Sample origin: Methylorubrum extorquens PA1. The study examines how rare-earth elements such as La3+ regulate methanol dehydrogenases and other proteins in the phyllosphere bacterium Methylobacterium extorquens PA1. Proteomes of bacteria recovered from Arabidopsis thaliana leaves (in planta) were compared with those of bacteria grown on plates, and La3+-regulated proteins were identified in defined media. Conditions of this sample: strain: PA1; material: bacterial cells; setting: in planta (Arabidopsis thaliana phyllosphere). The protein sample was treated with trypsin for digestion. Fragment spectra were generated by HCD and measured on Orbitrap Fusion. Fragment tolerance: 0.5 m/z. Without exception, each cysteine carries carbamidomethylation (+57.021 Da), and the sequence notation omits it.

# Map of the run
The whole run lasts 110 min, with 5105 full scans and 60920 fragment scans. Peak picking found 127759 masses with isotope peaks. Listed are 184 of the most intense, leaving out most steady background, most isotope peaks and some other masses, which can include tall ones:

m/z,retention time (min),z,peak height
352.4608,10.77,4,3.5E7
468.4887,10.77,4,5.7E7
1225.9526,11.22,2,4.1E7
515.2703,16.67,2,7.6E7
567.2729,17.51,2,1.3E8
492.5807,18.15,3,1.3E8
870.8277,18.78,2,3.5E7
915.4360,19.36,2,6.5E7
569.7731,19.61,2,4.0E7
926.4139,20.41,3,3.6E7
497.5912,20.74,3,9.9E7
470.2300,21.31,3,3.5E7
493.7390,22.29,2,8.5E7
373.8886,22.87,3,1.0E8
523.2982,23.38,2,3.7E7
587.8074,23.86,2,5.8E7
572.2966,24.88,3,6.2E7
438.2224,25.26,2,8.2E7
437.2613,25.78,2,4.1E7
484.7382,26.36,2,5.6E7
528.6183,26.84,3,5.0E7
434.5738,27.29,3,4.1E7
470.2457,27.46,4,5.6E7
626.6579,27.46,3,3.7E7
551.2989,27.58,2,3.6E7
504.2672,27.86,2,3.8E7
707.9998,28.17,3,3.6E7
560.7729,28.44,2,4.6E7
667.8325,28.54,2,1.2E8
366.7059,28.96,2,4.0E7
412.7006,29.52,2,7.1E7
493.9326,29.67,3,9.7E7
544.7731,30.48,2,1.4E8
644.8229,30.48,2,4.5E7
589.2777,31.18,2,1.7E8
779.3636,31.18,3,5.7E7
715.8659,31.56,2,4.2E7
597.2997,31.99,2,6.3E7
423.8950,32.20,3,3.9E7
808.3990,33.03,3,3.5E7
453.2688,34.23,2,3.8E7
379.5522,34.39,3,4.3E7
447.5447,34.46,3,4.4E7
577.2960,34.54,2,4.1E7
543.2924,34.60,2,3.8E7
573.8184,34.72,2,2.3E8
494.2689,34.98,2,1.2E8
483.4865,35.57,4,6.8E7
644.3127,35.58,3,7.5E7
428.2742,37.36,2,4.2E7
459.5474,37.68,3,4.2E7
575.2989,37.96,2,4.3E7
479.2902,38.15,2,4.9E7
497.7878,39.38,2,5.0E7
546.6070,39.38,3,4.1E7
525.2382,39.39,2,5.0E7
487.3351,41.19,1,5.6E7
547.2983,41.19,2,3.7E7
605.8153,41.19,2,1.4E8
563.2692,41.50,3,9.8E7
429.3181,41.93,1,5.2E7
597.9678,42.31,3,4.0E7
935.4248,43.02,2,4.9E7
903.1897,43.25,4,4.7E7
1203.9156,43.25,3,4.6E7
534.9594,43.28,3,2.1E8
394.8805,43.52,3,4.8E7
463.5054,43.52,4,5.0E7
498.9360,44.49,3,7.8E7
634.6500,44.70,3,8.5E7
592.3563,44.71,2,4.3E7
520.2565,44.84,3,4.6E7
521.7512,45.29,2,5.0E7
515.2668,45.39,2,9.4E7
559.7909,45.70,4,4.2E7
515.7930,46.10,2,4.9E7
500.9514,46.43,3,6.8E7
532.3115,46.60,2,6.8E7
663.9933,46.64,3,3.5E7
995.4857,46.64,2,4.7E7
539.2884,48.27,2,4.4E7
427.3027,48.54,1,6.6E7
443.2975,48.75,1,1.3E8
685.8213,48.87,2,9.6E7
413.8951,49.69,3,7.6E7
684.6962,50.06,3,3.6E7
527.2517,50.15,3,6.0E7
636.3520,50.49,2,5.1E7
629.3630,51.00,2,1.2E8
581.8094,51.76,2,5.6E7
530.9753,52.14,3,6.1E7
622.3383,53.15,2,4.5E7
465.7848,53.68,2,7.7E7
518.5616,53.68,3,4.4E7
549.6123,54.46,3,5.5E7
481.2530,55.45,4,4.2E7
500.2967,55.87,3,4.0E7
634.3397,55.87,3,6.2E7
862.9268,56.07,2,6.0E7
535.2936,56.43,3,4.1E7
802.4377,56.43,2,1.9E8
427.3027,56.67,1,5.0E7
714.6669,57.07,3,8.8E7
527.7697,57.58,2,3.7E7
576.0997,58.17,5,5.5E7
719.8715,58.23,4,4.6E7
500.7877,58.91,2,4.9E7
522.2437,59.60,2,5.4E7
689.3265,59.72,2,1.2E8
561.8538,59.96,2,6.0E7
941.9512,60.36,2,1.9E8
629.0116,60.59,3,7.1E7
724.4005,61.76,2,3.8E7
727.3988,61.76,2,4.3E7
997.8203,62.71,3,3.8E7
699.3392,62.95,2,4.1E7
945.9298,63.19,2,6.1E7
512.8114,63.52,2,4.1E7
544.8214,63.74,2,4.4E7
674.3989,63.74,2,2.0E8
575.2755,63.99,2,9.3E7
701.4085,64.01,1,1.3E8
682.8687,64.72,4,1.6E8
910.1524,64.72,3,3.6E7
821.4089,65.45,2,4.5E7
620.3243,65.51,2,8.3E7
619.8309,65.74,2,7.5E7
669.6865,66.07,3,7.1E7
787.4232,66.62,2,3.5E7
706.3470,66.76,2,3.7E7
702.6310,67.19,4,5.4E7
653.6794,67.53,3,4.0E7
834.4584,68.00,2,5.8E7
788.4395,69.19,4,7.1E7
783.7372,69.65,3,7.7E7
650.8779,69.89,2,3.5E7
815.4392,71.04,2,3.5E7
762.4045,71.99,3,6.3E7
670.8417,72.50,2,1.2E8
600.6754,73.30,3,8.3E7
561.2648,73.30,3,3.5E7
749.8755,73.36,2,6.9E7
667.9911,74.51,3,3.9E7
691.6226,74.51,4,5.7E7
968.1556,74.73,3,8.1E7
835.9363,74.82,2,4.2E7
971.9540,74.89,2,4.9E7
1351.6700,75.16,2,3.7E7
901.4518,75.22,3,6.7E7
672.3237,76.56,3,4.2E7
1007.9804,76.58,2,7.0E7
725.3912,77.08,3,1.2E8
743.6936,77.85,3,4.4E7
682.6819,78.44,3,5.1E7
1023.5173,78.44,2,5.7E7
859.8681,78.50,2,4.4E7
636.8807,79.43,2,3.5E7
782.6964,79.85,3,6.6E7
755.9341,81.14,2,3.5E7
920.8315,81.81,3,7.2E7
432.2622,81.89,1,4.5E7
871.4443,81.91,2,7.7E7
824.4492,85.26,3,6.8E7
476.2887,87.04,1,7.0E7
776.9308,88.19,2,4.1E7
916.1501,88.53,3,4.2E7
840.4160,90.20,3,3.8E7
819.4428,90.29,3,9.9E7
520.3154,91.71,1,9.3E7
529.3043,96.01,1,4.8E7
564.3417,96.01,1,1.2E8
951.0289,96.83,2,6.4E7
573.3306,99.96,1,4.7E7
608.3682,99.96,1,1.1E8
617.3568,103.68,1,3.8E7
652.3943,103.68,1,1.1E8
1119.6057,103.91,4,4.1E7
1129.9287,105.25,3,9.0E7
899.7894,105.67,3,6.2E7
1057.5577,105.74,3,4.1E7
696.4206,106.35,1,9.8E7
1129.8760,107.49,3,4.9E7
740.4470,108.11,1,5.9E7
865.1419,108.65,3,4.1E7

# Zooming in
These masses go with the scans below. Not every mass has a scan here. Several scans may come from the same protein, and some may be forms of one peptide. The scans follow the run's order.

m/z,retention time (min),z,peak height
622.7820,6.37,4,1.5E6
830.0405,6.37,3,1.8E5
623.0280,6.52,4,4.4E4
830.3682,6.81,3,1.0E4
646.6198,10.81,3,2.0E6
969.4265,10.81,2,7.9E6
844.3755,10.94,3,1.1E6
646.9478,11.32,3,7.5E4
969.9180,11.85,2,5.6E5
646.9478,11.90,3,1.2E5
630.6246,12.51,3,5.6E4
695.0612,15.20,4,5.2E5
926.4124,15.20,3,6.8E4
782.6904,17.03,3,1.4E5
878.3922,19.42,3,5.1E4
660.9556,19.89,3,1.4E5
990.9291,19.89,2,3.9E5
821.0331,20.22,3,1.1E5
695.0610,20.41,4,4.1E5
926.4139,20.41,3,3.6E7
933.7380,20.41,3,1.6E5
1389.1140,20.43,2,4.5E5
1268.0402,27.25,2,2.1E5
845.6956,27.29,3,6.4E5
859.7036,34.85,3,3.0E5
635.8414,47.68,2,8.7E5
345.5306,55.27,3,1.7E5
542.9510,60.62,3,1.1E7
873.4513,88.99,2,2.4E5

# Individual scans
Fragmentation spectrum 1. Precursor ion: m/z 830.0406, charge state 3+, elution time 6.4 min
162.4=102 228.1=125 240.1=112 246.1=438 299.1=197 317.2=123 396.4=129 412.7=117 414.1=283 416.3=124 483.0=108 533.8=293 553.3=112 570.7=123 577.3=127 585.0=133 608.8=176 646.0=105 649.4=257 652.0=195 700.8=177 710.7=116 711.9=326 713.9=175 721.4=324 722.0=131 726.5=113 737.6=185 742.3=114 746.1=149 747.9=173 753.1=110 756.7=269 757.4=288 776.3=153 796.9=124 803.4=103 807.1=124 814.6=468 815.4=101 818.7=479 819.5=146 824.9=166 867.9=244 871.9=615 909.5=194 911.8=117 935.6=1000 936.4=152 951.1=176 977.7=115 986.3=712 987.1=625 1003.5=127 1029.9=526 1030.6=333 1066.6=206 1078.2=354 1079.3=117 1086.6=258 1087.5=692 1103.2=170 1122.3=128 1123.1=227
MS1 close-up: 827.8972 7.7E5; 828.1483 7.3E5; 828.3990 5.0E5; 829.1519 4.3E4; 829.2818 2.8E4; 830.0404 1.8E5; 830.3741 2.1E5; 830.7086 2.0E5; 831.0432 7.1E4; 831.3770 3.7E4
Identified fragments: 1066.6 y11, 533.8 y11²⁺, 577.3 y12²⁺ +S, 649.4 y14²⁺ +GS, 721.4 y16²⁺ +GS, 757.4 y17²⁺ +A, 814.6 y18²⁺ +D, 935.6 y21²⁺ +GAN, 986.3 y22²⁺ +T, 1029.9 y23²⁺ +S, 1086.6 y24²⁺ +N, 317.2 b4, 711.9 b17²⁺, 867.9 b21²⁺, 299.1 b4-H2O, 414.1 b5-NH3, 1087.5 b13-NH3, 228.1 b3-H2O or y2-H2O, 246.1 y2 or b3, 1122.3 y25²⁺ or b26²⁺
Peptide call: SGTANSTGANDAGSGSSPGASGKGHEAR
Confidence in the match: 90%
Other candidates: none
Source protein: Lipoprotein (BK022_19485, A0A1S1P2C3, Methylorubrum extorquens)

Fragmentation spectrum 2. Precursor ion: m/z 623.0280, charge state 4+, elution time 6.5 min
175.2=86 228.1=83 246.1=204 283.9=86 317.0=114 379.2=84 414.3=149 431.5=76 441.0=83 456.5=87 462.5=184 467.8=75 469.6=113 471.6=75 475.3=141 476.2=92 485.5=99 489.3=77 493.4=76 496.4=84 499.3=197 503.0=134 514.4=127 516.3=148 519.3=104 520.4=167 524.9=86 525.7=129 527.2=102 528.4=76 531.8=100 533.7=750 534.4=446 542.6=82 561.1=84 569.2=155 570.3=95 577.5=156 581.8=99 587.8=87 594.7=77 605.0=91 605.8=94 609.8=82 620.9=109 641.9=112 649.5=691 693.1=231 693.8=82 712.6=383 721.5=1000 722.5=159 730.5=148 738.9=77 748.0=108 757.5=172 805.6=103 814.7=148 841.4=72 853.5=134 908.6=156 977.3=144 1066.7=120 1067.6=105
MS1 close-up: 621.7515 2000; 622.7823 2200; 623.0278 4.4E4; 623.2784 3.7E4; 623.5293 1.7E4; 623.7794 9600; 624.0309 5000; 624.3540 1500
Relative to scan 1, this peptide measures about 0.98 Da heavier. Shared peaks include that scan's b4, y11, y11²⁺, y12²⁺, y14²⁺, y16²⁺ and y18²⁺.
Identified fragments: 175.2 y1 +R, 569.2 y5, 841.4 y8 +SGK, 1066.7 y11 +PGA, 533.7 y11²⁺, 577.5 y12²⁺ +S, 620.9 y13²⁺ +S, 649.5 y14²⁺ +G, 693.1 y15²⁺ +S, 462.5 y15³⁺, 721.5 y16²⁺ +G, 814.7 y18²⁺ +DA, 317.0 b4, 519.3 b6 +N(+0.98)S, 977.3 b11, 489.3 b11²⁺, 712.6 b17²⁺, 587.8 b14-H2O²⁺, 228.1 b3-H2O or y2-H2O, 246.1 y2 or b3
Peptide call: SGTAN(+0.98)STGANDAGSGSSPGASGKGHEAR
Confidence in the match: 80%
Other candidates: SGTANSTGAN(+0.98)DAGSGSSPGASGKGHEAR, probability 10%
Source protein: Lipoprotein (BK022_19485, A0A1S1P2C3, Methylorubrum extorquens)

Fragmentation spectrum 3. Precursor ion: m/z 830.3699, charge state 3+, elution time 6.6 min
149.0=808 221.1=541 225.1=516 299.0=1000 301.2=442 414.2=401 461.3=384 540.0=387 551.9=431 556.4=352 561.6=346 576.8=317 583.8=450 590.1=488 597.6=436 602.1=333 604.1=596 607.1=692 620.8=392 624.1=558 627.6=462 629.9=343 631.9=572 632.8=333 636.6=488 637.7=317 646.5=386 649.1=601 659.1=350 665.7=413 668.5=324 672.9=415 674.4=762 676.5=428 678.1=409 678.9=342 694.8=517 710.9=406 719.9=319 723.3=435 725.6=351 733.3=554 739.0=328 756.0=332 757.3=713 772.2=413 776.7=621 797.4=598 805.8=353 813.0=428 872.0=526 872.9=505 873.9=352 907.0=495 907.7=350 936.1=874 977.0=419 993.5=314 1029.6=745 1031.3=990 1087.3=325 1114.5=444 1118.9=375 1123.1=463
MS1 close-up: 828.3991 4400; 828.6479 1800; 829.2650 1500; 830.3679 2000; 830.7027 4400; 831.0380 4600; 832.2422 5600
Identified fragments: 757.3 y17²⁺, 872.0 y19²⁺ +N(+0.98)D, 936.1 y21²⁺ +GA, 1087.3 y24²⁺ +NST
Peptide call: SGTANSTGAN(+0.98)DAGSGSSPGASGKGHEAR
Confidence in the match: 25%
Other candidates: SGTAN(+0.98)STGANDAGSGSSPGASGKGHEAR, probability 5%
Source protein: Lipoprotein (BK022_19485, A0A1S1P2C3, Methylorubrum extorquens), if the peptide is right

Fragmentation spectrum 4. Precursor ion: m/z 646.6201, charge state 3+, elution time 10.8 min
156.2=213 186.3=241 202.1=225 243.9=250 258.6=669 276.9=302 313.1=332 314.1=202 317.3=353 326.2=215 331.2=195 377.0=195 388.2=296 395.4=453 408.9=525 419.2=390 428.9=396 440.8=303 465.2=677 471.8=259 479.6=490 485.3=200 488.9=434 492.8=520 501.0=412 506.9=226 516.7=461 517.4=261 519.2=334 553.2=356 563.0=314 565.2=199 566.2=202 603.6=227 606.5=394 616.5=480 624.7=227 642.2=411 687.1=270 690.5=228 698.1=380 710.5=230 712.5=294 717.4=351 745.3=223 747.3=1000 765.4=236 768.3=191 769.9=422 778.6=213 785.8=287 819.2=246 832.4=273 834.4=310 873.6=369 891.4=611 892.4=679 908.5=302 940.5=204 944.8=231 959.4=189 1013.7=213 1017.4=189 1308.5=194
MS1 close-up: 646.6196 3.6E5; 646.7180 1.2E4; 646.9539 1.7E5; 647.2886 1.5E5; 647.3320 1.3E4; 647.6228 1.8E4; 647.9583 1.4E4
Identified fragments: 419.2 y5, 834.4 y10, 891.4 y11 +G, 317.3 b4, 488.9 b11²⁺, 553.2 b13²⁺ +AG, 624.7 b15²⁺ +SG, 745.3 y18-H2O²⁺, 959.4 b11-NH3, 479.6 b11-H2O²⁺, 747.3 y9 or b9
Peptide call: SGTANSTGANDAGSGSSPGASGK
Confidence in the match: 90%
Other candidates: none
Source protein: Lipoprotein (BK022_19485, A0A1S1P2C3, Methylorubrum extorquens)

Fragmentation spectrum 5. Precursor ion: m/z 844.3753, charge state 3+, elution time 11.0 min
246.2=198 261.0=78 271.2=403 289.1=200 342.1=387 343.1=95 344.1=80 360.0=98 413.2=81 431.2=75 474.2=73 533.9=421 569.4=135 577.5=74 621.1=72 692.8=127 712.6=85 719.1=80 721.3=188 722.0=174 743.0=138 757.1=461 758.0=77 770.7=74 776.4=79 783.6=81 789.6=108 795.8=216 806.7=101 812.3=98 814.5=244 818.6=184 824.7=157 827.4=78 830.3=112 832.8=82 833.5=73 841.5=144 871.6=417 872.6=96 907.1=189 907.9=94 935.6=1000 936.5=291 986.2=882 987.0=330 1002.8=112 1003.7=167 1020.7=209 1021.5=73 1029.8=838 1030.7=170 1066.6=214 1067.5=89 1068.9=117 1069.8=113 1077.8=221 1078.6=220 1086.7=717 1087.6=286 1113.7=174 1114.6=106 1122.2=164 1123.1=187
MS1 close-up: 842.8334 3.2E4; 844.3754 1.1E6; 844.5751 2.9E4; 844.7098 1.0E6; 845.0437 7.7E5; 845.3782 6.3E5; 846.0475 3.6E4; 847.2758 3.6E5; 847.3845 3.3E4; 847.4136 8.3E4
Relative to scan 1, this peptide measures about 43.00 Da heavier. Recurring here: that scan's y12²⁺, y16²⁺, y17²⁺, y18²⁺, y21²⁺, y22²⁺, y23²⁺ and y24²⁺.
Identified fragments: 246.2 y2 +AR, 569.4 y5 +GHE, 841.5 y8 +SGK, 1066.6 y11 +PGA, 533.9 y11²⁺, 577.5 y12²⁺ +S, 621.1 y13²⁺ +S, 692.8 y15²⁺ +SG, 721.3 y16²⁺ +G, 757.1 y17²⁺ +A, 814.5 y18²⁺ +D, 871.6 y19²⁺ +N, 907.1 y20²⁺ +A, 935.6 y21²⁺ +G, 986.2 y22²⁺ +T, 1029.8 y23²⁺ +S, 1086.7 y24²⁺ +N, 1122.2 y25²⁺ +A, 289.1 b3 +(+43.01)-SGT, 474.2 b5 +AN, 271.2 b3-H2O, 261.0 a3, 1067.5 y11+i
Peptide call: (+43.01)-SGTANSTGANDAGSGSSPGASGKGHEAR
Confidence in the match: 90%
Other candidates: none
Source protein: Lipoprotein (BK022_19485, A0A1S1P2C3, Methylorubrum extorquens)

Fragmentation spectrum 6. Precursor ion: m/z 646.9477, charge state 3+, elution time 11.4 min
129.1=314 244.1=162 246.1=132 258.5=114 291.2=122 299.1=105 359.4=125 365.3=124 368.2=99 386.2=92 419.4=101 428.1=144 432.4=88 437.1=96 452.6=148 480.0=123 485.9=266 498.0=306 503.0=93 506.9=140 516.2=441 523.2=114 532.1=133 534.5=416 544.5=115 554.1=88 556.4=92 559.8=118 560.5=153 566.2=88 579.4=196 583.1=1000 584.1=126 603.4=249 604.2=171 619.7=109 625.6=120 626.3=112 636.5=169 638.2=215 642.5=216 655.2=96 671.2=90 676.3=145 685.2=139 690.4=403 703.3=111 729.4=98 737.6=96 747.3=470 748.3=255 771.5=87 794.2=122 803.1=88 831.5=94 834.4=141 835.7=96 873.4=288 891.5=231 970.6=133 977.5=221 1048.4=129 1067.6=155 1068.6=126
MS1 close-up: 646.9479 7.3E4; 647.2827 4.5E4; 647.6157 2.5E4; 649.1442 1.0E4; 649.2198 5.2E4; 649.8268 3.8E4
Compared with scan 4, the neutral mass is about 0.98 Da heavier. Recurring here: scan 4's y5, y10 and y11.
Identified fragments: 291.2 y3 +SGK, 419.4 y5 +GA, 516.2 y6 +P, 603.4 y7 +S, 690.4 y8 +S, 747.3 y9 +G, 834.4 y10 +S, 891.5 y11 +G, 246.1 b3 +SGT, 977.5 b11, 625.6 b15²⁺, 129.1 y1-H2O, 729.4 y9-H2O, 703.3 b17-H2O²⁺
Peptide call: SGTAN(+0.98)STGANDAGSGSSPGASGK
Confidence in the match: 75%
Other candidates: SGTANSTGAN(+0.98)DAGSGSSPGASGK, probability 20%
Source protein: Lipoprotein (BK022_19485, A0A1S1P2C3, Methylorubrum extorquens)

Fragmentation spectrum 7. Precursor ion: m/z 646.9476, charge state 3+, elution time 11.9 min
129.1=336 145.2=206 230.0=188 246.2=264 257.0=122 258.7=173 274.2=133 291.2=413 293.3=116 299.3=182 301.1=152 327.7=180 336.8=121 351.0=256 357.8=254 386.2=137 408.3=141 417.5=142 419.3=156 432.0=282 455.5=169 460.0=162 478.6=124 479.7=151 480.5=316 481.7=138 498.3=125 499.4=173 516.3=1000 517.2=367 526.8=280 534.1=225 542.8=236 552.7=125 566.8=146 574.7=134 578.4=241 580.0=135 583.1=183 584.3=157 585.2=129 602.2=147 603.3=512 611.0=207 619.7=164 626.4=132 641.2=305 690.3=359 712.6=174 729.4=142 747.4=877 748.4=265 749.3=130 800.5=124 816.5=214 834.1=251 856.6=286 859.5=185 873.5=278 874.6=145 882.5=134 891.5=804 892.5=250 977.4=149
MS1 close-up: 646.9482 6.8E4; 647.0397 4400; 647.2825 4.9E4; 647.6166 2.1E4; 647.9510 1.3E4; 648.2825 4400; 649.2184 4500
Identified fragments: 291.2 y3 +SGK, 419.3 y5 +GA, 516.3 y6 +P, 258.7 y6²⁺, 603.3 y7 +S, 690.3 y8 +S, 747.4 y9 +G, 891.5 y11 +GS, 145.2 b2 +SG, 246.2 b3 +T, 977.4 b11, 712.6 b17²⁺, 129.1 y1-H2O, 274.2 y3-NH3, 498.3 y6-H2O, 729.4 y9-H2O, 480.5 b11-H2O²⁺, 859.5 b21-H2O²⁺, 641.2 p-H2O³⁺, 517.2 y6+i, 892.5 y11+i
Peptide call: SGTAN(+0.98)STGANDAGSGSSPGASGK
Confidence in the match: 85%
Other candidates: SGTANSTGAN(+0.98)DAGSGSSPGASGK, probability 10%
Source protein: Lipoprotein (BK022_19485, A0A1S1P2C3, Methylorubrum extorquens)

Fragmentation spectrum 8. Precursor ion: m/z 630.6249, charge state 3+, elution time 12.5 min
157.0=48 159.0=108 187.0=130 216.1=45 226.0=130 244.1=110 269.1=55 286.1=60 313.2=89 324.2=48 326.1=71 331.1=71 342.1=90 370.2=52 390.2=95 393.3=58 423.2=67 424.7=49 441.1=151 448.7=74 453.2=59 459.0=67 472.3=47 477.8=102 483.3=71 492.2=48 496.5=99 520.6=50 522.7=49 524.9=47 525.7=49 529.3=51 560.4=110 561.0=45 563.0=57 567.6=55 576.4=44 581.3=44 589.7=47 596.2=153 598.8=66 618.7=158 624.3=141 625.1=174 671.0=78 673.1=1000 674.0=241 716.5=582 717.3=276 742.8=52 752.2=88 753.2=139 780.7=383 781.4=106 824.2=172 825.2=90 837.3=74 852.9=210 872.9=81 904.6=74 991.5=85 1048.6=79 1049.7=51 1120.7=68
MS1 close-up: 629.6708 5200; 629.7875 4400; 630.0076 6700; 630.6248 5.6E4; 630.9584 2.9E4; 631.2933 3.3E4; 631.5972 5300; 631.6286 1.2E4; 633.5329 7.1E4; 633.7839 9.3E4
Identified fragments: 390.2 y3 +KSR, 904.6 y9, 991.5 y10 +S, 496.5 y10²⁺, 1048.6 y11 +G, 524.9 y11²⁺, 560.4 y12²⁺ +A, 596.2 y13²⁺ +A, 624.3 y14²⁺ +G, 673.1 y15²⁺ +P, 716.5 y16²⁺ +S, 752.2 y17²⁺ +A, 780.7 y18²⁺ +G, 852.9 y20²⁺ +GS, 187.0 b2 +DA, 244.1 b3 +G, 331.1 b4 +S, 226.0 b3-H2O, 370.2 b5-H2O, 753.2 b10-H2O, 159.0 a2, 216.1 a3, 313.2 b4-H2O or b8-H2O²⁺, 441.1 b6-H2O or b12-H2O²⁺, 824.2 y19²⁺ or b11-H2O, 1049.7 y11+i
Peptide call: DAGSGASPGAAGSGPTSGDKSR
Confidence in the match: 99%
Other candidates: none
Source protein: Lipoprotein (BK022_19485, A0A1S1P2C3, Methylorubrum extorquens)

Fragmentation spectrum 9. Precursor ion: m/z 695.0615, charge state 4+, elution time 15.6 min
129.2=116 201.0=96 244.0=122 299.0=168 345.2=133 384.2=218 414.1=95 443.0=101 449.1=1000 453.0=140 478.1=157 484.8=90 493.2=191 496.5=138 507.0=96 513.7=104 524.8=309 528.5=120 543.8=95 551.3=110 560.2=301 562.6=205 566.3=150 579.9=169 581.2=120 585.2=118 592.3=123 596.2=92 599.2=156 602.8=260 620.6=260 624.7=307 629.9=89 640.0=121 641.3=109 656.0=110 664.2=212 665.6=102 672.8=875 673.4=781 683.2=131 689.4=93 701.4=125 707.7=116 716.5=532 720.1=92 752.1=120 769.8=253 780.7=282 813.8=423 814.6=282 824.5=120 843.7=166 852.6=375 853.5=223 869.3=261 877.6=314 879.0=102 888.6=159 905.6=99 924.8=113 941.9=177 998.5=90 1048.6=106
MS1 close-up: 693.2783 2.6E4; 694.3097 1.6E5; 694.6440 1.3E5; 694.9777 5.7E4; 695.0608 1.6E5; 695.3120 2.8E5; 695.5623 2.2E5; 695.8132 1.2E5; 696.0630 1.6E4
Relative to scan 8, this peptide measures about 887.36 Da heavier. Shared peaks include that scan's y11, y11²⁺, y12²⁺, y15²⁺, y16²⁺, y17²⁺, y18²⁺ and y20²⁺.
Identified fragments: 496.5 y10²⁺, 1048.6 y11 +G, 524.8 y11²⁺, 560.2 y12²⁺ +A, 672.8 y15²⁺ +PGA, 716.5 y16²⁺ +S, 478.1 y16³⁺, 752.1 y17²⁺ +A, 780.7 y18²⁺ +G, 852.6 y20²⁺ +GS, 414.1 b5-H2O, 624.7 y14²⁺ or y22-H2O³⁺
Peptide call: SGTADSTGPNDAGSGASPGAAGSGPTSGDKSR
Confidence in the match: 99%
Other candidates: none
Source protein: Lipoprotein (BK022_19485, A0A1S1P2C3, Methylorubrum extorquens)

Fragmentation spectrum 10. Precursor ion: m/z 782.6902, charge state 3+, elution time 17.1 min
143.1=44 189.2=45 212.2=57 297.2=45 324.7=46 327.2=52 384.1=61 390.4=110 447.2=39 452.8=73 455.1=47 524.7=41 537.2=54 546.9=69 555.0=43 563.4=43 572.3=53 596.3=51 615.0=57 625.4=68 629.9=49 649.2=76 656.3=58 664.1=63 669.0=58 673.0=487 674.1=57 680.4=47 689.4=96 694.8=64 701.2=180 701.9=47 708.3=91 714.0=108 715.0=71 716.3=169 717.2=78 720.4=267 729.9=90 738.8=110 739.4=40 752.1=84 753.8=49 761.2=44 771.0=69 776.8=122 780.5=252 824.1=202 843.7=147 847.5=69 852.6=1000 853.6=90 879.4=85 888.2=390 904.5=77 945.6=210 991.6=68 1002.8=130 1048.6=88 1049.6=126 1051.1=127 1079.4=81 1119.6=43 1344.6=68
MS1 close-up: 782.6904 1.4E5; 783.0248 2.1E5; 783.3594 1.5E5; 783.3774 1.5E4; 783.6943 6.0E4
Against scan 9, the neutral mass is about 431.17 Da lighter. Recurring here: scan 9's y11, y15²⁺, y16²⁺, y17²⁺, y18²⁺ and y20²⁺.
Identified fragments: 390.4 y3 +KSR, 847.5 y8, 904.5 y9 +G, 991.6 y10 +S, 1048.6 y11 +G, 1119.6 y12 +A, 1344.6 y15 +PGA, 673.0 y15²⁺, 716.3 y16²⁺ +S, 752.1 y17²⁺ +A, 780.5 y18²⁺ +G, 824.1 y19²⁺ +S, 852.6 y20²⁺ +G, 888.2 y21²⁺ +A, 945.6 y22²⁺ +D, 1002.8 y23²⁺ +N, 1051.1 y24²⁺ +P, 701.2 y24³⁺, 1079.4 y25²⁺ +G, 720.4 y25³⁺, 189.2 b2 +ST, 572.3 b6, 843.7 y20-H2O²⁺, 625.4 b7-H2O, 879.4 y21-H2O²⁺ or y21-NH3²⁺, 776.8 p-H2O³⁺
Peptide call: STGPNDAGSGASPGAAGSGPTSGDKSR
Confidence in the match: 99%
Other candidates: none
Source protein: Lipoprotein (BK022_19485, A0A1S1P2C3, Methylorubrum extorquens)

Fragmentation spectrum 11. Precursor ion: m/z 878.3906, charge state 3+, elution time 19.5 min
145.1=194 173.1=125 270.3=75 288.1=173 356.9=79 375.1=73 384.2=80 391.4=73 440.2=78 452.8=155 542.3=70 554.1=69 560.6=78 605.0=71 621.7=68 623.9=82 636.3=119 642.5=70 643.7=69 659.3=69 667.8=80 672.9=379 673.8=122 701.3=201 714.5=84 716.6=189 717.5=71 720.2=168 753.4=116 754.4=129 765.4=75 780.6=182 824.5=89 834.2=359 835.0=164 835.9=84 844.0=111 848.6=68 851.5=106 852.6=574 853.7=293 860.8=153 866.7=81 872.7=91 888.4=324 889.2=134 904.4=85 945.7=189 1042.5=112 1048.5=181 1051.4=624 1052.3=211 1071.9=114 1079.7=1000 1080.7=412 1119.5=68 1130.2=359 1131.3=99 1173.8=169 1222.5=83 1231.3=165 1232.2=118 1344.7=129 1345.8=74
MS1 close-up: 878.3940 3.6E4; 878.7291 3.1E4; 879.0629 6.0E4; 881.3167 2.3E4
Against scan 9, the neutral mass is about 144.07 Da lighter. The peaks in common include scan 9's y11, y15²⁺, y16²⁺, y18²⁺ and y20²⁺. Shifted by that mass, divided by the ion's charge: scan 9's y11²⁺ to 452.8 (y9²⁺ here).
Identified fragments: 904.4 y9, 452.8 y9²⁺, 1048.5 y11 +GS, 1119.5 y12 +A, 1344.7 y15 +PGA, 672.9 y15²⁺, 716.6 y16²⁺ +S, 780.6 y18²⁺ +GA, 852.6 y20²⁺ +GS, 888.4 y21²⁺ +A, 945.7 y22²⁺ +D, 1051.4 y24²⁺ +PN, 701.3 y24³⁺, 1079.7 y25²⁺ +G, 720.2 y25³⁺, 1130.2 y26²⁺ +T, 1173.8 y27²⁺ +S, 1231.3 y28²⁺ +D, 173.1 b2 +TA, 288.1 b3 +D, 375.1 b4 +S, 270.3 b3-H2O, 636.3 b15-H2O²⁺, 145.1 a2, 872.7 p-H2O³⁺, 1345.8 y15+i
Peptide call: TADSTGPNDAGSGASPGAAGSGPTSGDKSR
Confidence in the match: 99%
Other candidates: none
Source protein: Lipoprotein (BK022_19485, A0A1S1P2C3, Methylorubrum extorquens)

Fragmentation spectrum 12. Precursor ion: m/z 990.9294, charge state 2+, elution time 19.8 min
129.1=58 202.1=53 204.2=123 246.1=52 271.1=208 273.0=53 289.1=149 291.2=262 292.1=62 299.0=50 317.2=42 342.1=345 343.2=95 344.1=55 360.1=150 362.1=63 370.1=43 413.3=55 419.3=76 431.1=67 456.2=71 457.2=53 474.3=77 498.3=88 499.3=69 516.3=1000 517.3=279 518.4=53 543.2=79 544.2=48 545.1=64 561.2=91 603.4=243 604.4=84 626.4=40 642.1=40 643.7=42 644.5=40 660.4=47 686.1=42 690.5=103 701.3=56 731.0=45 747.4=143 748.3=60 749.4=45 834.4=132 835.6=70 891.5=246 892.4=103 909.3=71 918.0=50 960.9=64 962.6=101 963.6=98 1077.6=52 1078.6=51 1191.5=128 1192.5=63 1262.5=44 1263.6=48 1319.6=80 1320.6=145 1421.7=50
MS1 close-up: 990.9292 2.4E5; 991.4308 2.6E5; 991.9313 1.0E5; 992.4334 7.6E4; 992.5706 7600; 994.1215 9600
Against scan 4, the neutral mass is about 43.01 Da heavier. The peaks in common include that scan's y5, y10 and y11. Shifted by that mass: scan 4's b4 to 360.1.
Identified fragments: 204.2 y2 +GK, 291.2 y3 +S, 362.1 y4 +A, 419.3 y5 +G, 516.3 y6 +P, 603.4 y7 +S, 690.5 y8 +S, 747.4 y9 +G, 834.4 y10 +S, 891.5 y11 +G, 962.6 y12 +A, 1077.6 y13 +D, 1191.5 y14 +N, 1262.5 y15 +A, 1319.6 y16 +G, 660.4 y16²⁺, 289.1 b3 +(+43.01)-SGT, 360.1 b4 +A, 474.3 b5 +N, 561.2 b6 +S, 129.1 y1-H2O, 498.3 y6-H2O, 271.1 b3-H2O, 342.1 b4-H2O, 456.2 b5-H2O, 543.2 b6-H2O, 701.3 b8-H2O, 1263.6 a15, 517.3 y6+i, 604.4 y7+i, 748.3 y9+i, 835.6 y10+i, 892.4 y11+i, 1192.5 y14+i
Peptide call: (+43.01)-SGTANSTGANDAGSGSSPGASGK
Confidence in the match: 80%
Other candidates: none
Source protein: Lipoprotein (BK022_19485, A0A1S1P2C3, Methylorubrum extorquens), if the peptide is right

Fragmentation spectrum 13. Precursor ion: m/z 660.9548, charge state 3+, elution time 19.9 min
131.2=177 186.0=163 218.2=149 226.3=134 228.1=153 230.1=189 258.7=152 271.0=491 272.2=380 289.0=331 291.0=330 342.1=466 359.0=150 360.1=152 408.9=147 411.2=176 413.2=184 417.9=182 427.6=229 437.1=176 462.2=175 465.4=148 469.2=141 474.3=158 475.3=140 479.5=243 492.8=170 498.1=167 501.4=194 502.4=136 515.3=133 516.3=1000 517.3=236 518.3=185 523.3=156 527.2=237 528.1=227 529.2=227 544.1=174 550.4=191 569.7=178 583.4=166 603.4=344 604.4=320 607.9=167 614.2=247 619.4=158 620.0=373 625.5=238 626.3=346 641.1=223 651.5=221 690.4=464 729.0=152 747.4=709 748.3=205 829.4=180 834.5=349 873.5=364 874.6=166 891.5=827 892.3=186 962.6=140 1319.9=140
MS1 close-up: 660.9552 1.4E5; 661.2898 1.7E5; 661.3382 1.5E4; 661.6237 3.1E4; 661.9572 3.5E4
Compared with scan 4, this peptide measures about 43.00 Da heavier. Recurring here: that scan's y10 and y11. Shifted by that mass: scan 4's b4 to 360.1.
Identified fragments: 291.0 y3 +SGK, 516.3 y6 +PGA, 258.7 y6²⁺, 603.4 y7 +S, 690.4 y8 +S, 747.4 y9 +G, 834.5 y10 +S, 417.9 y10²⁺, 891.5 y11 +G, 962.6 y12 +A, 131.2 b1 +(+43.01)-S, 289.0 b3 +GT, 360.1 b4 +A, 474.3 b5 +N, 342.1 b4-H2O, 501.4 b11-H2O²⁺, 517.3 y6+i, 748.3 y9+i, 892.3 y11+i
Peptide call: (+43.01)-SGTANSTGANDAGSGSSPGASGK
Confidence in the match: 90%
Other candidates: none
Source protein: Lipoprotein (BK022_19485, A0A1S1P2C3, Methylorubrum extorquens)

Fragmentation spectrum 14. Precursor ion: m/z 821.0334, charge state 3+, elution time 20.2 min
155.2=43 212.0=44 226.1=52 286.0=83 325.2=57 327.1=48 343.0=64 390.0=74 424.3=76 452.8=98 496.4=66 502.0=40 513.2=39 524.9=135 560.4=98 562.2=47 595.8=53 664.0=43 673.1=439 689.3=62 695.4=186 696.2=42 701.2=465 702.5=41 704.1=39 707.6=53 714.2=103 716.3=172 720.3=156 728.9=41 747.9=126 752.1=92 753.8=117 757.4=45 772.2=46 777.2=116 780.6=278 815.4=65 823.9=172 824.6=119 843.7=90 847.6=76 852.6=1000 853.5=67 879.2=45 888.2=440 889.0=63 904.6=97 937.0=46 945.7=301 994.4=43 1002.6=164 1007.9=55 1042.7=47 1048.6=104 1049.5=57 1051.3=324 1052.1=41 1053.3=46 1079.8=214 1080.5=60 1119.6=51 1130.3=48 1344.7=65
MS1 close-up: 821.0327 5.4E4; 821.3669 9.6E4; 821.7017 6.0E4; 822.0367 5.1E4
Compared with scan 10, the neutral mass is about 115.03 Da heavier. The peaks in common include scan 10's y20²⁺, y21²⁺, y22²⁺, y23²⁺, y24²⁺, y24³⁺, y25²⁺ and y25³⁺.
Identified fragments: 562.2 y5, 325.2 y6²⁺ +S, 424.3 y8²⁺ +PT, 904.6 y9 +G, 452.8 y9²⁺, 496.4 y10²⁺ +S, 1048.6 y11 +G, 524.9 y11²⁺, 1119.6 y12 +A, 560.4 y12²⁺, 595.8 y13²⁺ +A, 1344.7 y15 +PG, 673.1 y15²⁺, 716.3 y16²⁺ +S, 752.1 y17²⁺ +A, 780.6 y18²⁺ +G, 823.9 y19²⁺ +S, 852.6 y20²⁺ +G, 888.2 y21²⁺ +A, 945.7 y22²⁺ +D, 1002.6 y23²⁺ +N, 1051.3 y24²⁺ +P, 701.2 y24³⁺, 1079.8 y25²⁺ +G, 720.3 y25³⁺, 1130.3 y26²⁺ +T, 753.8 y26³⁺, 714.2 y25-H2O³⁺, 747.9 y26-H2O³⁺, 286.0 b3-H2O, 343.0 b4-H2O, 843.7 y20-H2O²⁺ or y20-NH3²⁺, 1049.5 y11+i
Peptide call: DSTGPNDAGSGASPGAAGSGPTSGDKSR
Confidence in the match: 99%
Other candidates: none
Source protein: Lipoprotein (BK022_19485, A0A1S1P2C3, Methylorubrum extorquens)

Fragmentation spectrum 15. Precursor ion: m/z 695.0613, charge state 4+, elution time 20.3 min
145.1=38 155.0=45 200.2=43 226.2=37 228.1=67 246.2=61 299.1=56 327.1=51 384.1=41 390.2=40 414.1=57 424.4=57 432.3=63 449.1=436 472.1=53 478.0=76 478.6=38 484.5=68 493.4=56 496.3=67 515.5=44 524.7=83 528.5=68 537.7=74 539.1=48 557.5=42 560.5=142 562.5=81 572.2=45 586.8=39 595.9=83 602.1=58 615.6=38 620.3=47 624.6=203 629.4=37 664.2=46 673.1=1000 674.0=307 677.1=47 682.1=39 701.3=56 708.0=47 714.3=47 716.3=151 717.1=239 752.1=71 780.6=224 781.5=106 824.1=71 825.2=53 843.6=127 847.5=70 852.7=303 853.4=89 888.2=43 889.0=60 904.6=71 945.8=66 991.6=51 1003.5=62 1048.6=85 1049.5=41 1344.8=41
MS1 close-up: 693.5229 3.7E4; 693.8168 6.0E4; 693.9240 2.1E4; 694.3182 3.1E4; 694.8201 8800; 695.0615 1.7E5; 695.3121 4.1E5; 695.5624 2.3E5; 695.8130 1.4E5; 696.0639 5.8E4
The same precursor as scan 9, but 5 min later. The peaks in common include that scan's y11, y11²⁺, y12²⁺, y15²⁺, y16²⁺, y17²⁺, y18²⁺ and y20²⁺.
Identified fragments: 390.2 y3 +KSR, 562.5 y5 +GD, 847.5 y8 +PTS, 424.4 y8²⁺, 904.6 y9 +G, 991.6 y10 +S, 1048.6 y11 +G, 524.7 y11²⁺, 560.5 y12²⁺ +A, 595.9 y13²⁺ +A, 624.6 y14²⁺ +G, 1344.8 y15 +P, 673.1 y15²⁺, 716.3 y16²⁺ +S, 752.1 y17²⁺ +A, 780.6 y18²⁺ +G, 824.1 y19²⁺ +S, 852.7 y20²⁺ +G, 888.2 y21²⁺ +A, 945.8 y22²⁺ +D, 145.1 b2 +SG, 246.2 b3 +T, 432.3 b5 +AD, 620.3 b7 +ST, 1003.5 b11, 843.6 y20-H2O²⁺, 299.1 b4-H2O, 1049.5 y11+i
Peptide call: SGTADSTGPNDAGSGASPGAAGSGPTSGDKSR
Confidence in the match: 99%
Other candidates: none
Source protein: Lipoprotein (BK022_19485, A0A1S1P2C3, Methylorubrum extorquens)

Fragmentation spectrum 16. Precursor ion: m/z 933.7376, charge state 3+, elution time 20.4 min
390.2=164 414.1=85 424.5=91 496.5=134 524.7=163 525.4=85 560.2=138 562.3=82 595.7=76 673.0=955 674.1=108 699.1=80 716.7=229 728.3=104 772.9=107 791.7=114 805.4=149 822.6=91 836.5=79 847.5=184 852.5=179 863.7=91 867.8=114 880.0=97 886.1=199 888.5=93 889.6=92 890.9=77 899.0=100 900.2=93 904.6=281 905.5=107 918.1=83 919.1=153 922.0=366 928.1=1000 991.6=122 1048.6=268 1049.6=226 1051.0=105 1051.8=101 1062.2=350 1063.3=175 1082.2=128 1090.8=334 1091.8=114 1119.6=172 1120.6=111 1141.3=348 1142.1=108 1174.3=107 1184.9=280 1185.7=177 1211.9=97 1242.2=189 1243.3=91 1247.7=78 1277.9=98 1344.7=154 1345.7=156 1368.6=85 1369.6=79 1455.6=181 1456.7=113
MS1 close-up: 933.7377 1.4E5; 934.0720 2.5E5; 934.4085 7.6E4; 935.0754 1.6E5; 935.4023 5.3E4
Identified fragments: nothing assigned
Peptide call: unknown

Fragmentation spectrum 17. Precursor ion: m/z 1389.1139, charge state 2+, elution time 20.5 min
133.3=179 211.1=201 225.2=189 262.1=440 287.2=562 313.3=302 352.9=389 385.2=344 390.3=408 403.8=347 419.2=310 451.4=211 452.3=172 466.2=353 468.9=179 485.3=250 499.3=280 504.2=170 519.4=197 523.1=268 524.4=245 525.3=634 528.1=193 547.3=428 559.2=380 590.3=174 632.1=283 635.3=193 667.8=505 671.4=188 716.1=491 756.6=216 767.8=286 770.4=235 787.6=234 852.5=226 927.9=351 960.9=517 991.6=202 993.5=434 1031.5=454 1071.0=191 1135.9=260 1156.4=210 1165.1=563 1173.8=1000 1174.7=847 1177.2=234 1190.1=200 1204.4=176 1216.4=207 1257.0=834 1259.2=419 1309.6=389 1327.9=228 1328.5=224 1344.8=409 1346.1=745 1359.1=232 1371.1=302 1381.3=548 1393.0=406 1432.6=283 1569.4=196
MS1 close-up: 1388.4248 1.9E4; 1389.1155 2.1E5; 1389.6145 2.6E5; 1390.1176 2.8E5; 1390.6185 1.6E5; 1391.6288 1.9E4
Same neutral mass as scan 15, at another charge and at about the same time. Recurring here: scan 15's y3, y10, y15 and y20²⁺.
Identified fragments: 262.1 y2 +SR, 390.3 y3 +K, 991.6 y10, 1344.8 y15, 852.5 y20²⁺, 1173.8 y27²⁺, 519.4 b6, 1328.5 b16-H2O
Peptide call: SGTADSTGPNDAGSGASPGAAGSGPTSGDKSR
Confidence in the match: 90%
Other candidates: none
Source protein: Lipoprotein (BK022_19485, A0A1S1P2C3, Methylorubrum extorquens)

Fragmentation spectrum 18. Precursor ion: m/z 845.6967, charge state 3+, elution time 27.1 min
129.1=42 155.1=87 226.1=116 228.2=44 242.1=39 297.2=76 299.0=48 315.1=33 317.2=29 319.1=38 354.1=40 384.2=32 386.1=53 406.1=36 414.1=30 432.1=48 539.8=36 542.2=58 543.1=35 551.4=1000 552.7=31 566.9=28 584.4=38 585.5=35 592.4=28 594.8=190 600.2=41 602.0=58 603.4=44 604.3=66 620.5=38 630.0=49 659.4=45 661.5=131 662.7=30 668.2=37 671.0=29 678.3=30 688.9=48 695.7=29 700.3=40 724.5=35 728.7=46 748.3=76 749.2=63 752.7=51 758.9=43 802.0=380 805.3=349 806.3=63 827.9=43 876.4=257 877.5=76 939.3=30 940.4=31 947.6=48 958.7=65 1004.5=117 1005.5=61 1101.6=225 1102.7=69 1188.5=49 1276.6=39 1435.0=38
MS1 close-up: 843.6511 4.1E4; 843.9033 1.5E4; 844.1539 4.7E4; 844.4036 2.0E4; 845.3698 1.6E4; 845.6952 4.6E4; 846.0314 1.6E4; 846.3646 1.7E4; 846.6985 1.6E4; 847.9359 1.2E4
Identified fragments: 319.1 y3 +GDK, 406.1 y4 +S, 604.3 y6 +PT, 661.5 y7 +G, 748.3 y8 +S, 805.3 y9 +G, 876.4 y10 +A, 947.6 y11 +A, 1004.5 y12 +G, 1101.6 y13 +P, 551.4 y13²⁺, 1188.5 y14 +S, 594.8 y14²⁺, 958.7 y23²⁺, 317.2 b4, 432.1 b5 +D, 1276.6 b15, 129.1 y1-H2O, 228.2 b3-H2O, 414.1 b5-H2O, 806.3 y9+i, 877.5 y10+i, 1005.5 y12+i, 1102.7 y13+i
Peptide call: SGTADSTGPN(+0.98)DAGSGASPGAAGSGPTSGDK
Confidence in the match: 85%
Other candidates: none
Source protein: Lipoprotein (BK022_19485, A0A1S1P2C3, Methylorubrum extorquens)

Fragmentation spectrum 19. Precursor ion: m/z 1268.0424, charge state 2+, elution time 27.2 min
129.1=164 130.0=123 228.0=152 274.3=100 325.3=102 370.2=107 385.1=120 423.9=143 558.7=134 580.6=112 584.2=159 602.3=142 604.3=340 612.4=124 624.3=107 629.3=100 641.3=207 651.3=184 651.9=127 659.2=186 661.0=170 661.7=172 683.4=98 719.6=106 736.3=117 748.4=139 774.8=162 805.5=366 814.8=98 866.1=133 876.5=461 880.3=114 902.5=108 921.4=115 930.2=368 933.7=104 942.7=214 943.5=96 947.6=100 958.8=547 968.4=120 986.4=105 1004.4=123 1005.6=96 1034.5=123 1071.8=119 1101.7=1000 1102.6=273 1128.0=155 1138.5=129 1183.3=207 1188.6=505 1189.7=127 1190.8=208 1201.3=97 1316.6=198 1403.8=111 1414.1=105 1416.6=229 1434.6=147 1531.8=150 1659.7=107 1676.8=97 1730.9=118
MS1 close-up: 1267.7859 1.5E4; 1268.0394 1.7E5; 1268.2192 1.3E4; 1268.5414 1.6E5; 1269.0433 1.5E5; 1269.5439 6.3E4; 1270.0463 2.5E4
Same neutral mass as scan 18, in a different charge state and at about the same time. The peaks in common include scan 18's y6, y8, y9, y10, y11, y13, y14 and y23²⁺.
Identified fragments: 604.3 y6, 748.4 y8 +SG, 805.5 y9 +G, 876.5 y10 +A, 947.6 y11 +A, 1101.7 y13 +PG, 1188.6 y14 +S, 1316.6 y16 +GA, 1403.8 y17 +S, 930.2 y22²⁺, 958.8 y23²⁺ +G, 1434.6 b17, 1659.7 b20 +PGA, 1730.9 b21 +A, 129.1 y1-H2O, 228.0 b3-H2O, 602.3 b7-H2O, 1416.6 b17-H2O, 659.2 y16²⁺ or b8-H2O, 986.4 b11-H2O or y12-H2O, 1004.4 b11 or y12, 1531.8 y19 or b18, 1102.6 y13+i, 1189.7 y14+i
Peptide call: SGTADSTGPN(+0.98)DAGSGASPGAAGSGPTSGDK
Confidence in the match: 85%
Other candidates: none
Source protein: Lipoprotein (BK022_19485, A0A1S1P2C3, Methylorubrum extorquens)

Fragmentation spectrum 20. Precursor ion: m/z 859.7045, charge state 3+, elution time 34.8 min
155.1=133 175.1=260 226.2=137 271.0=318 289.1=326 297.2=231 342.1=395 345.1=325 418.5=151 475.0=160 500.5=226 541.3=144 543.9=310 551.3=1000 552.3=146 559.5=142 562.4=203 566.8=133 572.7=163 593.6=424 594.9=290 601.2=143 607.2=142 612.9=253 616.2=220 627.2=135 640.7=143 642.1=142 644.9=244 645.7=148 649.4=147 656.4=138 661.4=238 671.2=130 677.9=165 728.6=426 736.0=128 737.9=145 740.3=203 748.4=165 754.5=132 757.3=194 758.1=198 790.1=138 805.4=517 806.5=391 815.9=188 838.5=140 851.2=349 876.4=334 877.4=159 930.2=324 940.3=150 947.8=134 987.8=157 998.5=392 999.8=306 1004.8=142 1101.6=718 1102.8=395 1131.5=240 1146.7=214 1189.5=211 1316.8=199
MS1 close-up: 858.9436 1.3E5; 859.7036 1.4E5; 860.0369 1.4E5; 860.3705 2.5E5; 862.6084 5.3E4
Identified fragments: 661.4 y7, 748.4 y8 +S, 805.4 y9 +G, 876.4 y10 +A, 1101.6 y13 +PGA, 551.3 y13²⁺, 594.9 y14²⁺ +S, 289.1 b3 +(+43.01)-SGT, 562.4 b6 +ADS, 815.9 b19²⁺, 851.2 b20²⁺ +A, 987.8 b24²⁺, 877.4 y10+i, 1102.8 y13+i
Peptide call: (+43.01)-SGTADSTGPNDAGSGASPGAAGSGPTSGDK
Confidence in the match: 35%
Other candidates: none
Source protein: Lipoprotein (BK022_19485, A0A1S1P2C3, Methylorubrum extorquens), if the peptide is right

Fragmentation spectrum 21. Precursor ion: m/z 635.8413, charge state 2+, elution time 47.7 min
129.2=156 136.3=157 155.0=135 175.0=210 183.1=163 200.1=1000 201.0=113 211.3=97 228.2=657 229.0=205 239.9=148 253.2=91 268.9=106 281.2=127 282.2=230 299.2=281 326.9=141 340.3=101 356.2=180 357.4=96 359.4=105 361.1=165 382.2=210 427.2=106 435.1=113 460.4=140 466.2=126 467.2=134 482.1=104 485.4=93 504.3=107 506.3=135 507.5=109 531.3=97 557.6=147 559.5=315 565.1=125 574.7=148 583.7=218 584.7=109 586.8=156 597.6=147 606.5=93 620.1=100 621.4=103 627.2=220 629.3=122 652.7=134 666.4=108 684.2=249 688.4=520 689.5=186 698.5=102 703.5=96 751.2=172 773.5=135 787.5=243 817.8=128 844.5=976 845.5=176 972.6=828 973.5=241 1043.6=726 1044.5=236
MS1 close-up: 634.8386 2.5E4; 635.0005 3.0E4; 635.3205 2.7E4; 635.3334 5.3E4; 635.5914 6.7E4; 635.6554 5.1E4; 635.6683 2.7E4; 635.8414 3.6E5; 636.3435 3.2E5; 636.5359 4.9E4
Identified fragments: 361.1 y3 +ADR, 460.4 y4 +V, 559.5 y5 +V, 688.4 y6 +E, 787.5 y7 +V, 844.5 y8 +G, 972.6 y10 +GA, 1043.6 y11 +A, 228.2 b2 +NL, 299.2 b3 +A, 356.2 b4 +G, 427.2 b5 +A, 281.2 b3-H2O, 282.2 b3-NH3, 466.2 b6-H2O, 200.1 a2, 689.5 y6+i, 845.5 y8+i, 973.5 y10+i, 1044.5 y11+i
Peptide call: NLAGAGVEVVADR
Confidence in the match: 99%
Other candidates: none
Source protein: Glutathione-disulfide reductase (gorA, A0AAX3WLU1, Methylorubrum extorquens)

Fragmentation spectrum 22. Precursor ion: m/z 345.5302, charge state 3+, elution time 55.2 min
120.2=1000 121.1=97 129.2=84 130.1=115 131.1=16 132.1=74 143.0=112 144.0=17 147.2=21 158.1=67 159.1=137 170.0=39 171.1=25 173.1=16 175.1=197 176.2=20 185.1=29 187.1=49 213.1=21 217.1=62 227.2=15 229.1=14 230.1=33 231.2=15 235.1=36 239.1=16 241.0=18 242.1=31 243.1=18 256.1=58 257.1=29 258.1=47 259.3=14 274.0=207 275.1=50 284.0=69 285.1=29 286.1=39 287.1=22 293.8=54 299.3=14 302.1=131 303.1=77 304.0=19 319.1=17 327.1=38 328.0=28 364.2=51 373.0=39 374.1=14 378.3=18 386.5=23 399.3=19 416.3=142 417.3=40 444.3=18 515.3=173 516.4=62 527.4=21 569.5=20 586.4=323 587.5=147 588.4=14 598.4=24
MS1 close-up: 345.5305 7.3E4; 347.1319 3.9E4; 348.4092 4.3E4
Identified fragments: 175.1 y1 +R, 416.3 y3 +LK, 515.3 y4 +V, 586.4 y5 +A, 293.8 y5²⁺, 235.1 a2, 120.2 immonium F, 159.1 immonium W, 417.3 y3+i, 516.4 y4+i, 587.5 y5+i
Peptide call: FDWAVLKR
Confidence in the match: 95%
Other candidates: none
Source protein: Glutathione-disulfide reductase (gorA, A0AAX3WLU1, Methylorubrum extorquens)

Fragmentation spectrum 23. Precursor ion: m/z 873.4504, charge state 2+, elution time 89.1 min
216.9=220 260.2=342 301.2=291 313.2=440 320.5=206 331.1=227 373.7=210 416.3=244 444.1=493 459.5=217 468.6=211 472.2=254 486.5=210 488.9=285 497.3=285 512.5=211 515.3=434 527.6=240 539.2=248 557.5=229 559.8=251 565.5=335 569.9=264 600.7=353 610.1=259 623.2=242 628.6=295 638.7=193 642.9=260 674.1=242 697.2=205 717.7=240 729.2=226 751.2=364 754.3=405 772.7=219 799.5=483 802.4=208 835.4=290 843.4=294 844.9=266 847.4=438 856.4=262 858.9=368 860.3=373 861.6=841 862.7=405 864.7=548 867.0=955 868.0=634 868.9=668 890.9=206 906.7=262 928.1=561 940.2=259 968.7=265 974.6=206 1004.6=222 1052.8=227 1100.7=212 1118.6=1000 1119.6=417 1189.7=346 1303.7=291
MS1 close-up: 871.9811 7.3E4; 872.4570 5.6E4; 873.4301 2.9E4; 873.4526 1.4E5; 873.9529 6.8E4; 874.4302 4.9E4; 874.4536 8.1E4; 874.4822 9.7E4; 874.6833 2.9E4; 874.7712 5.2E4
Identified fragments: 835.4 y7, 1118.6 y10 +PVS, 1189.7 y11 +A, 260.2 b3 +MGA, 444.1 b5 +IA, 557.5 b6 +L, 628.6 b7 +A, 1004.6 y9-NH3, 1100.7 y10-H2O, 539.2 b6-H2O, 416.3 a5, 864.7 p-H2O²⁺, 1119.6 y10+i
Peptide call: MGAIALAPVSMAEDLTR
Confidence in the match: 60%
Other candidates: none
Source protein: Uncharacterized protein (KEC54_18500, A0AAX3WD17, Methylorubrum extorquens), if the peptide is right

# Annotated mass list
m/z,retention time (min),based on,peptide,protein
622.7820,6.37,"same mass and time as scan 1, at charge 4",SGTANSTGANDAGSGSSPGASGKGHEAR,Lipoprotein (A0A1S1P2C3)
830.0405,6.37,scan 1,SGTANSTGANDAGSGSSPGASGKGHEAR,Lipoprotein (A0A1S1P2C3)
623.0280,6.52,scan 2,SGTAN(+0.98)STGANDAGSGSSPGASGKGHEAR (site uncertain),Lipoprotein (A0A1S1P2C3)
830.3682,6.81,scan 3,SGTANSTGAN(+0.98)DAGSGSSPGASGKGHEAR (only a guess),"Lipoprotein (A0A1S1P2C3), if the peptide is right"
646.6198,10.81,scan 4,SGTANSTGANDAGSGSSPGASGK,Lipoprotein (A0A1S1P2C3)
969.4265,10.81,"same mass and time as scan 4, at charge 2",SGTANSTGANDAGSGSSPGASGK,Lipoprotein (A0A1S1P2C3)
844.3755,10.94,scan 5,(+43.01)-SGTANSTGANDAGSGSSPGASGKGHEAR,Lipoprotein (A0A1S1P2C3)
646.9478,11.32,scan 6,SGTAN(+0.98)STGANDAGSGSSPGASGK (site uncertain),Lipoprotein (A0A1S1P2C3)
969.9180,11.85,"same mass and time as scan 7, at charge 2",SGTAN(+0.98)STGANDAGSGSSPGASGK (site uncertain),Lipoprotein (A0A1S1P2C3)
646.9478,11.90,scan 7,SGTAN(+0.98)STGANDAGSGSSPGASGK (site uncertain),Lipoprotein (A0A1S1P2C3)
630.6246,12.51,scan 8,DAGSGASPGAAGSGPTSGDKSR,Lipoprotein (A0A1S1P2C3)
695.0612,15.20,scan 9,SGTADSTGPNDAGSGASPGAAGSGPTSGDKSR,Lipoprotein (A0A1S1P2C3)
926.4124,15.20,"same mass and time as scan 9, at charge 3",SGTADSTGPNDAGSGASPGAAGSGPTSGDKSR,Lipoprotein (A0A1S1P2C3)
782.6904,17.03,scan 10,STGPNDAGSGASPGAAGSGPTSGDKSR,Lipoprotein (A0A1S1P2C3)
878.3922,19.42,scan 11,TADSTGPNDAGSGASPGAAGSGPTSGDKSR,Lipoprotein (A0A1S1P2C3)
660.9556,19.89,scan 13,(+43.01)-SGTANSTGANDAGSGSSPGASGK,Lipoprotein (A0A1S1P2C3)
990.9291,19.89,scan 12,(+43.01)-SGTANSTGANDAGSGSSPGASGK (uncertain),"Lipoprotein (A0A1S1P2C3), if the peptide is right"
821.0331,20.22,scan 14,DSTGPNDAGSGASPGAAGSGPTSGDKSR,Lipoprotein (A0A1S1P2C3)
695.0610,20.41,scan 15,SGTADSTGPNDAGSGASPGAAGSGPTSGDKSR,Lipoprotein (A0A1S1P2C3)
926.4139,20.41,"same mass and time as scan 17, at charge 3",SGTADSTGPNDAGSGASPGAAGSGPTSGDKSR,Lipoprotein (A0A1S1P2C3)
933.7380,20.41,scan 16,not assigned,-
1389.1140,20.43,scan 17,SGTADSTGPNDAGSGASPGAAGSGPTSGDKSR,Lipoprotein (A0A1S1P2C3)
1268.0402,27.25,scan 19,SGTADSTGPN(+0.98)DAGSGASPGAAGSGPTSGDK,Lipoprotein (A0A1S1P2C3)
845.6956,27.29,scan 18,SGTADSTGPN(+0.98)DAGSGASPGAAGSGPTSGDK,Lipoprotein (A0A1S1P2C3)
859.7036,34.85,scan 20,(+43.01)-SGTADSTGPNDAGSGASPGAAGSGPTSGDK (only a guess),"Lipoprotein (A0A1S1P2C3), if the peptide is right"
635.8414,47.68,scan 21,NLAGAGVEVVADR,gorA
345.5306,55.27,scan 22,FDWAVLKR,gorA
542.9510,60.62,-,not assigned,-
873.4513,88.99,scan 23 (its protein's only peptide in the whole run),MGAIALAPVSMAEDLTR (uncertain),"Uncharacterized protein (A0AAX3WD17), if the peptide is right (rests on one peptide)"

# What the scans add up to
- Scans 1, 2, 4, 5, 6, 7, 8, 9, 10, 11, 13, 14, 15, 17, 18 and 19: 8 peptides of Lipoprotein (BK022_19485, A0A1S1P2C3, Methylorubrum extorquens). These scans cover residues 32-91 of its 91 residues. Scans 3, 12 and 20 may belong here too.
- Scans 21 and 22: 2 peptides of Glutathione-disulfide reductase (gorA, A0AAX3WLU1, Methylorubrum extorquens). These scans cover residues 85-92 and 108-120 of its 466 residues.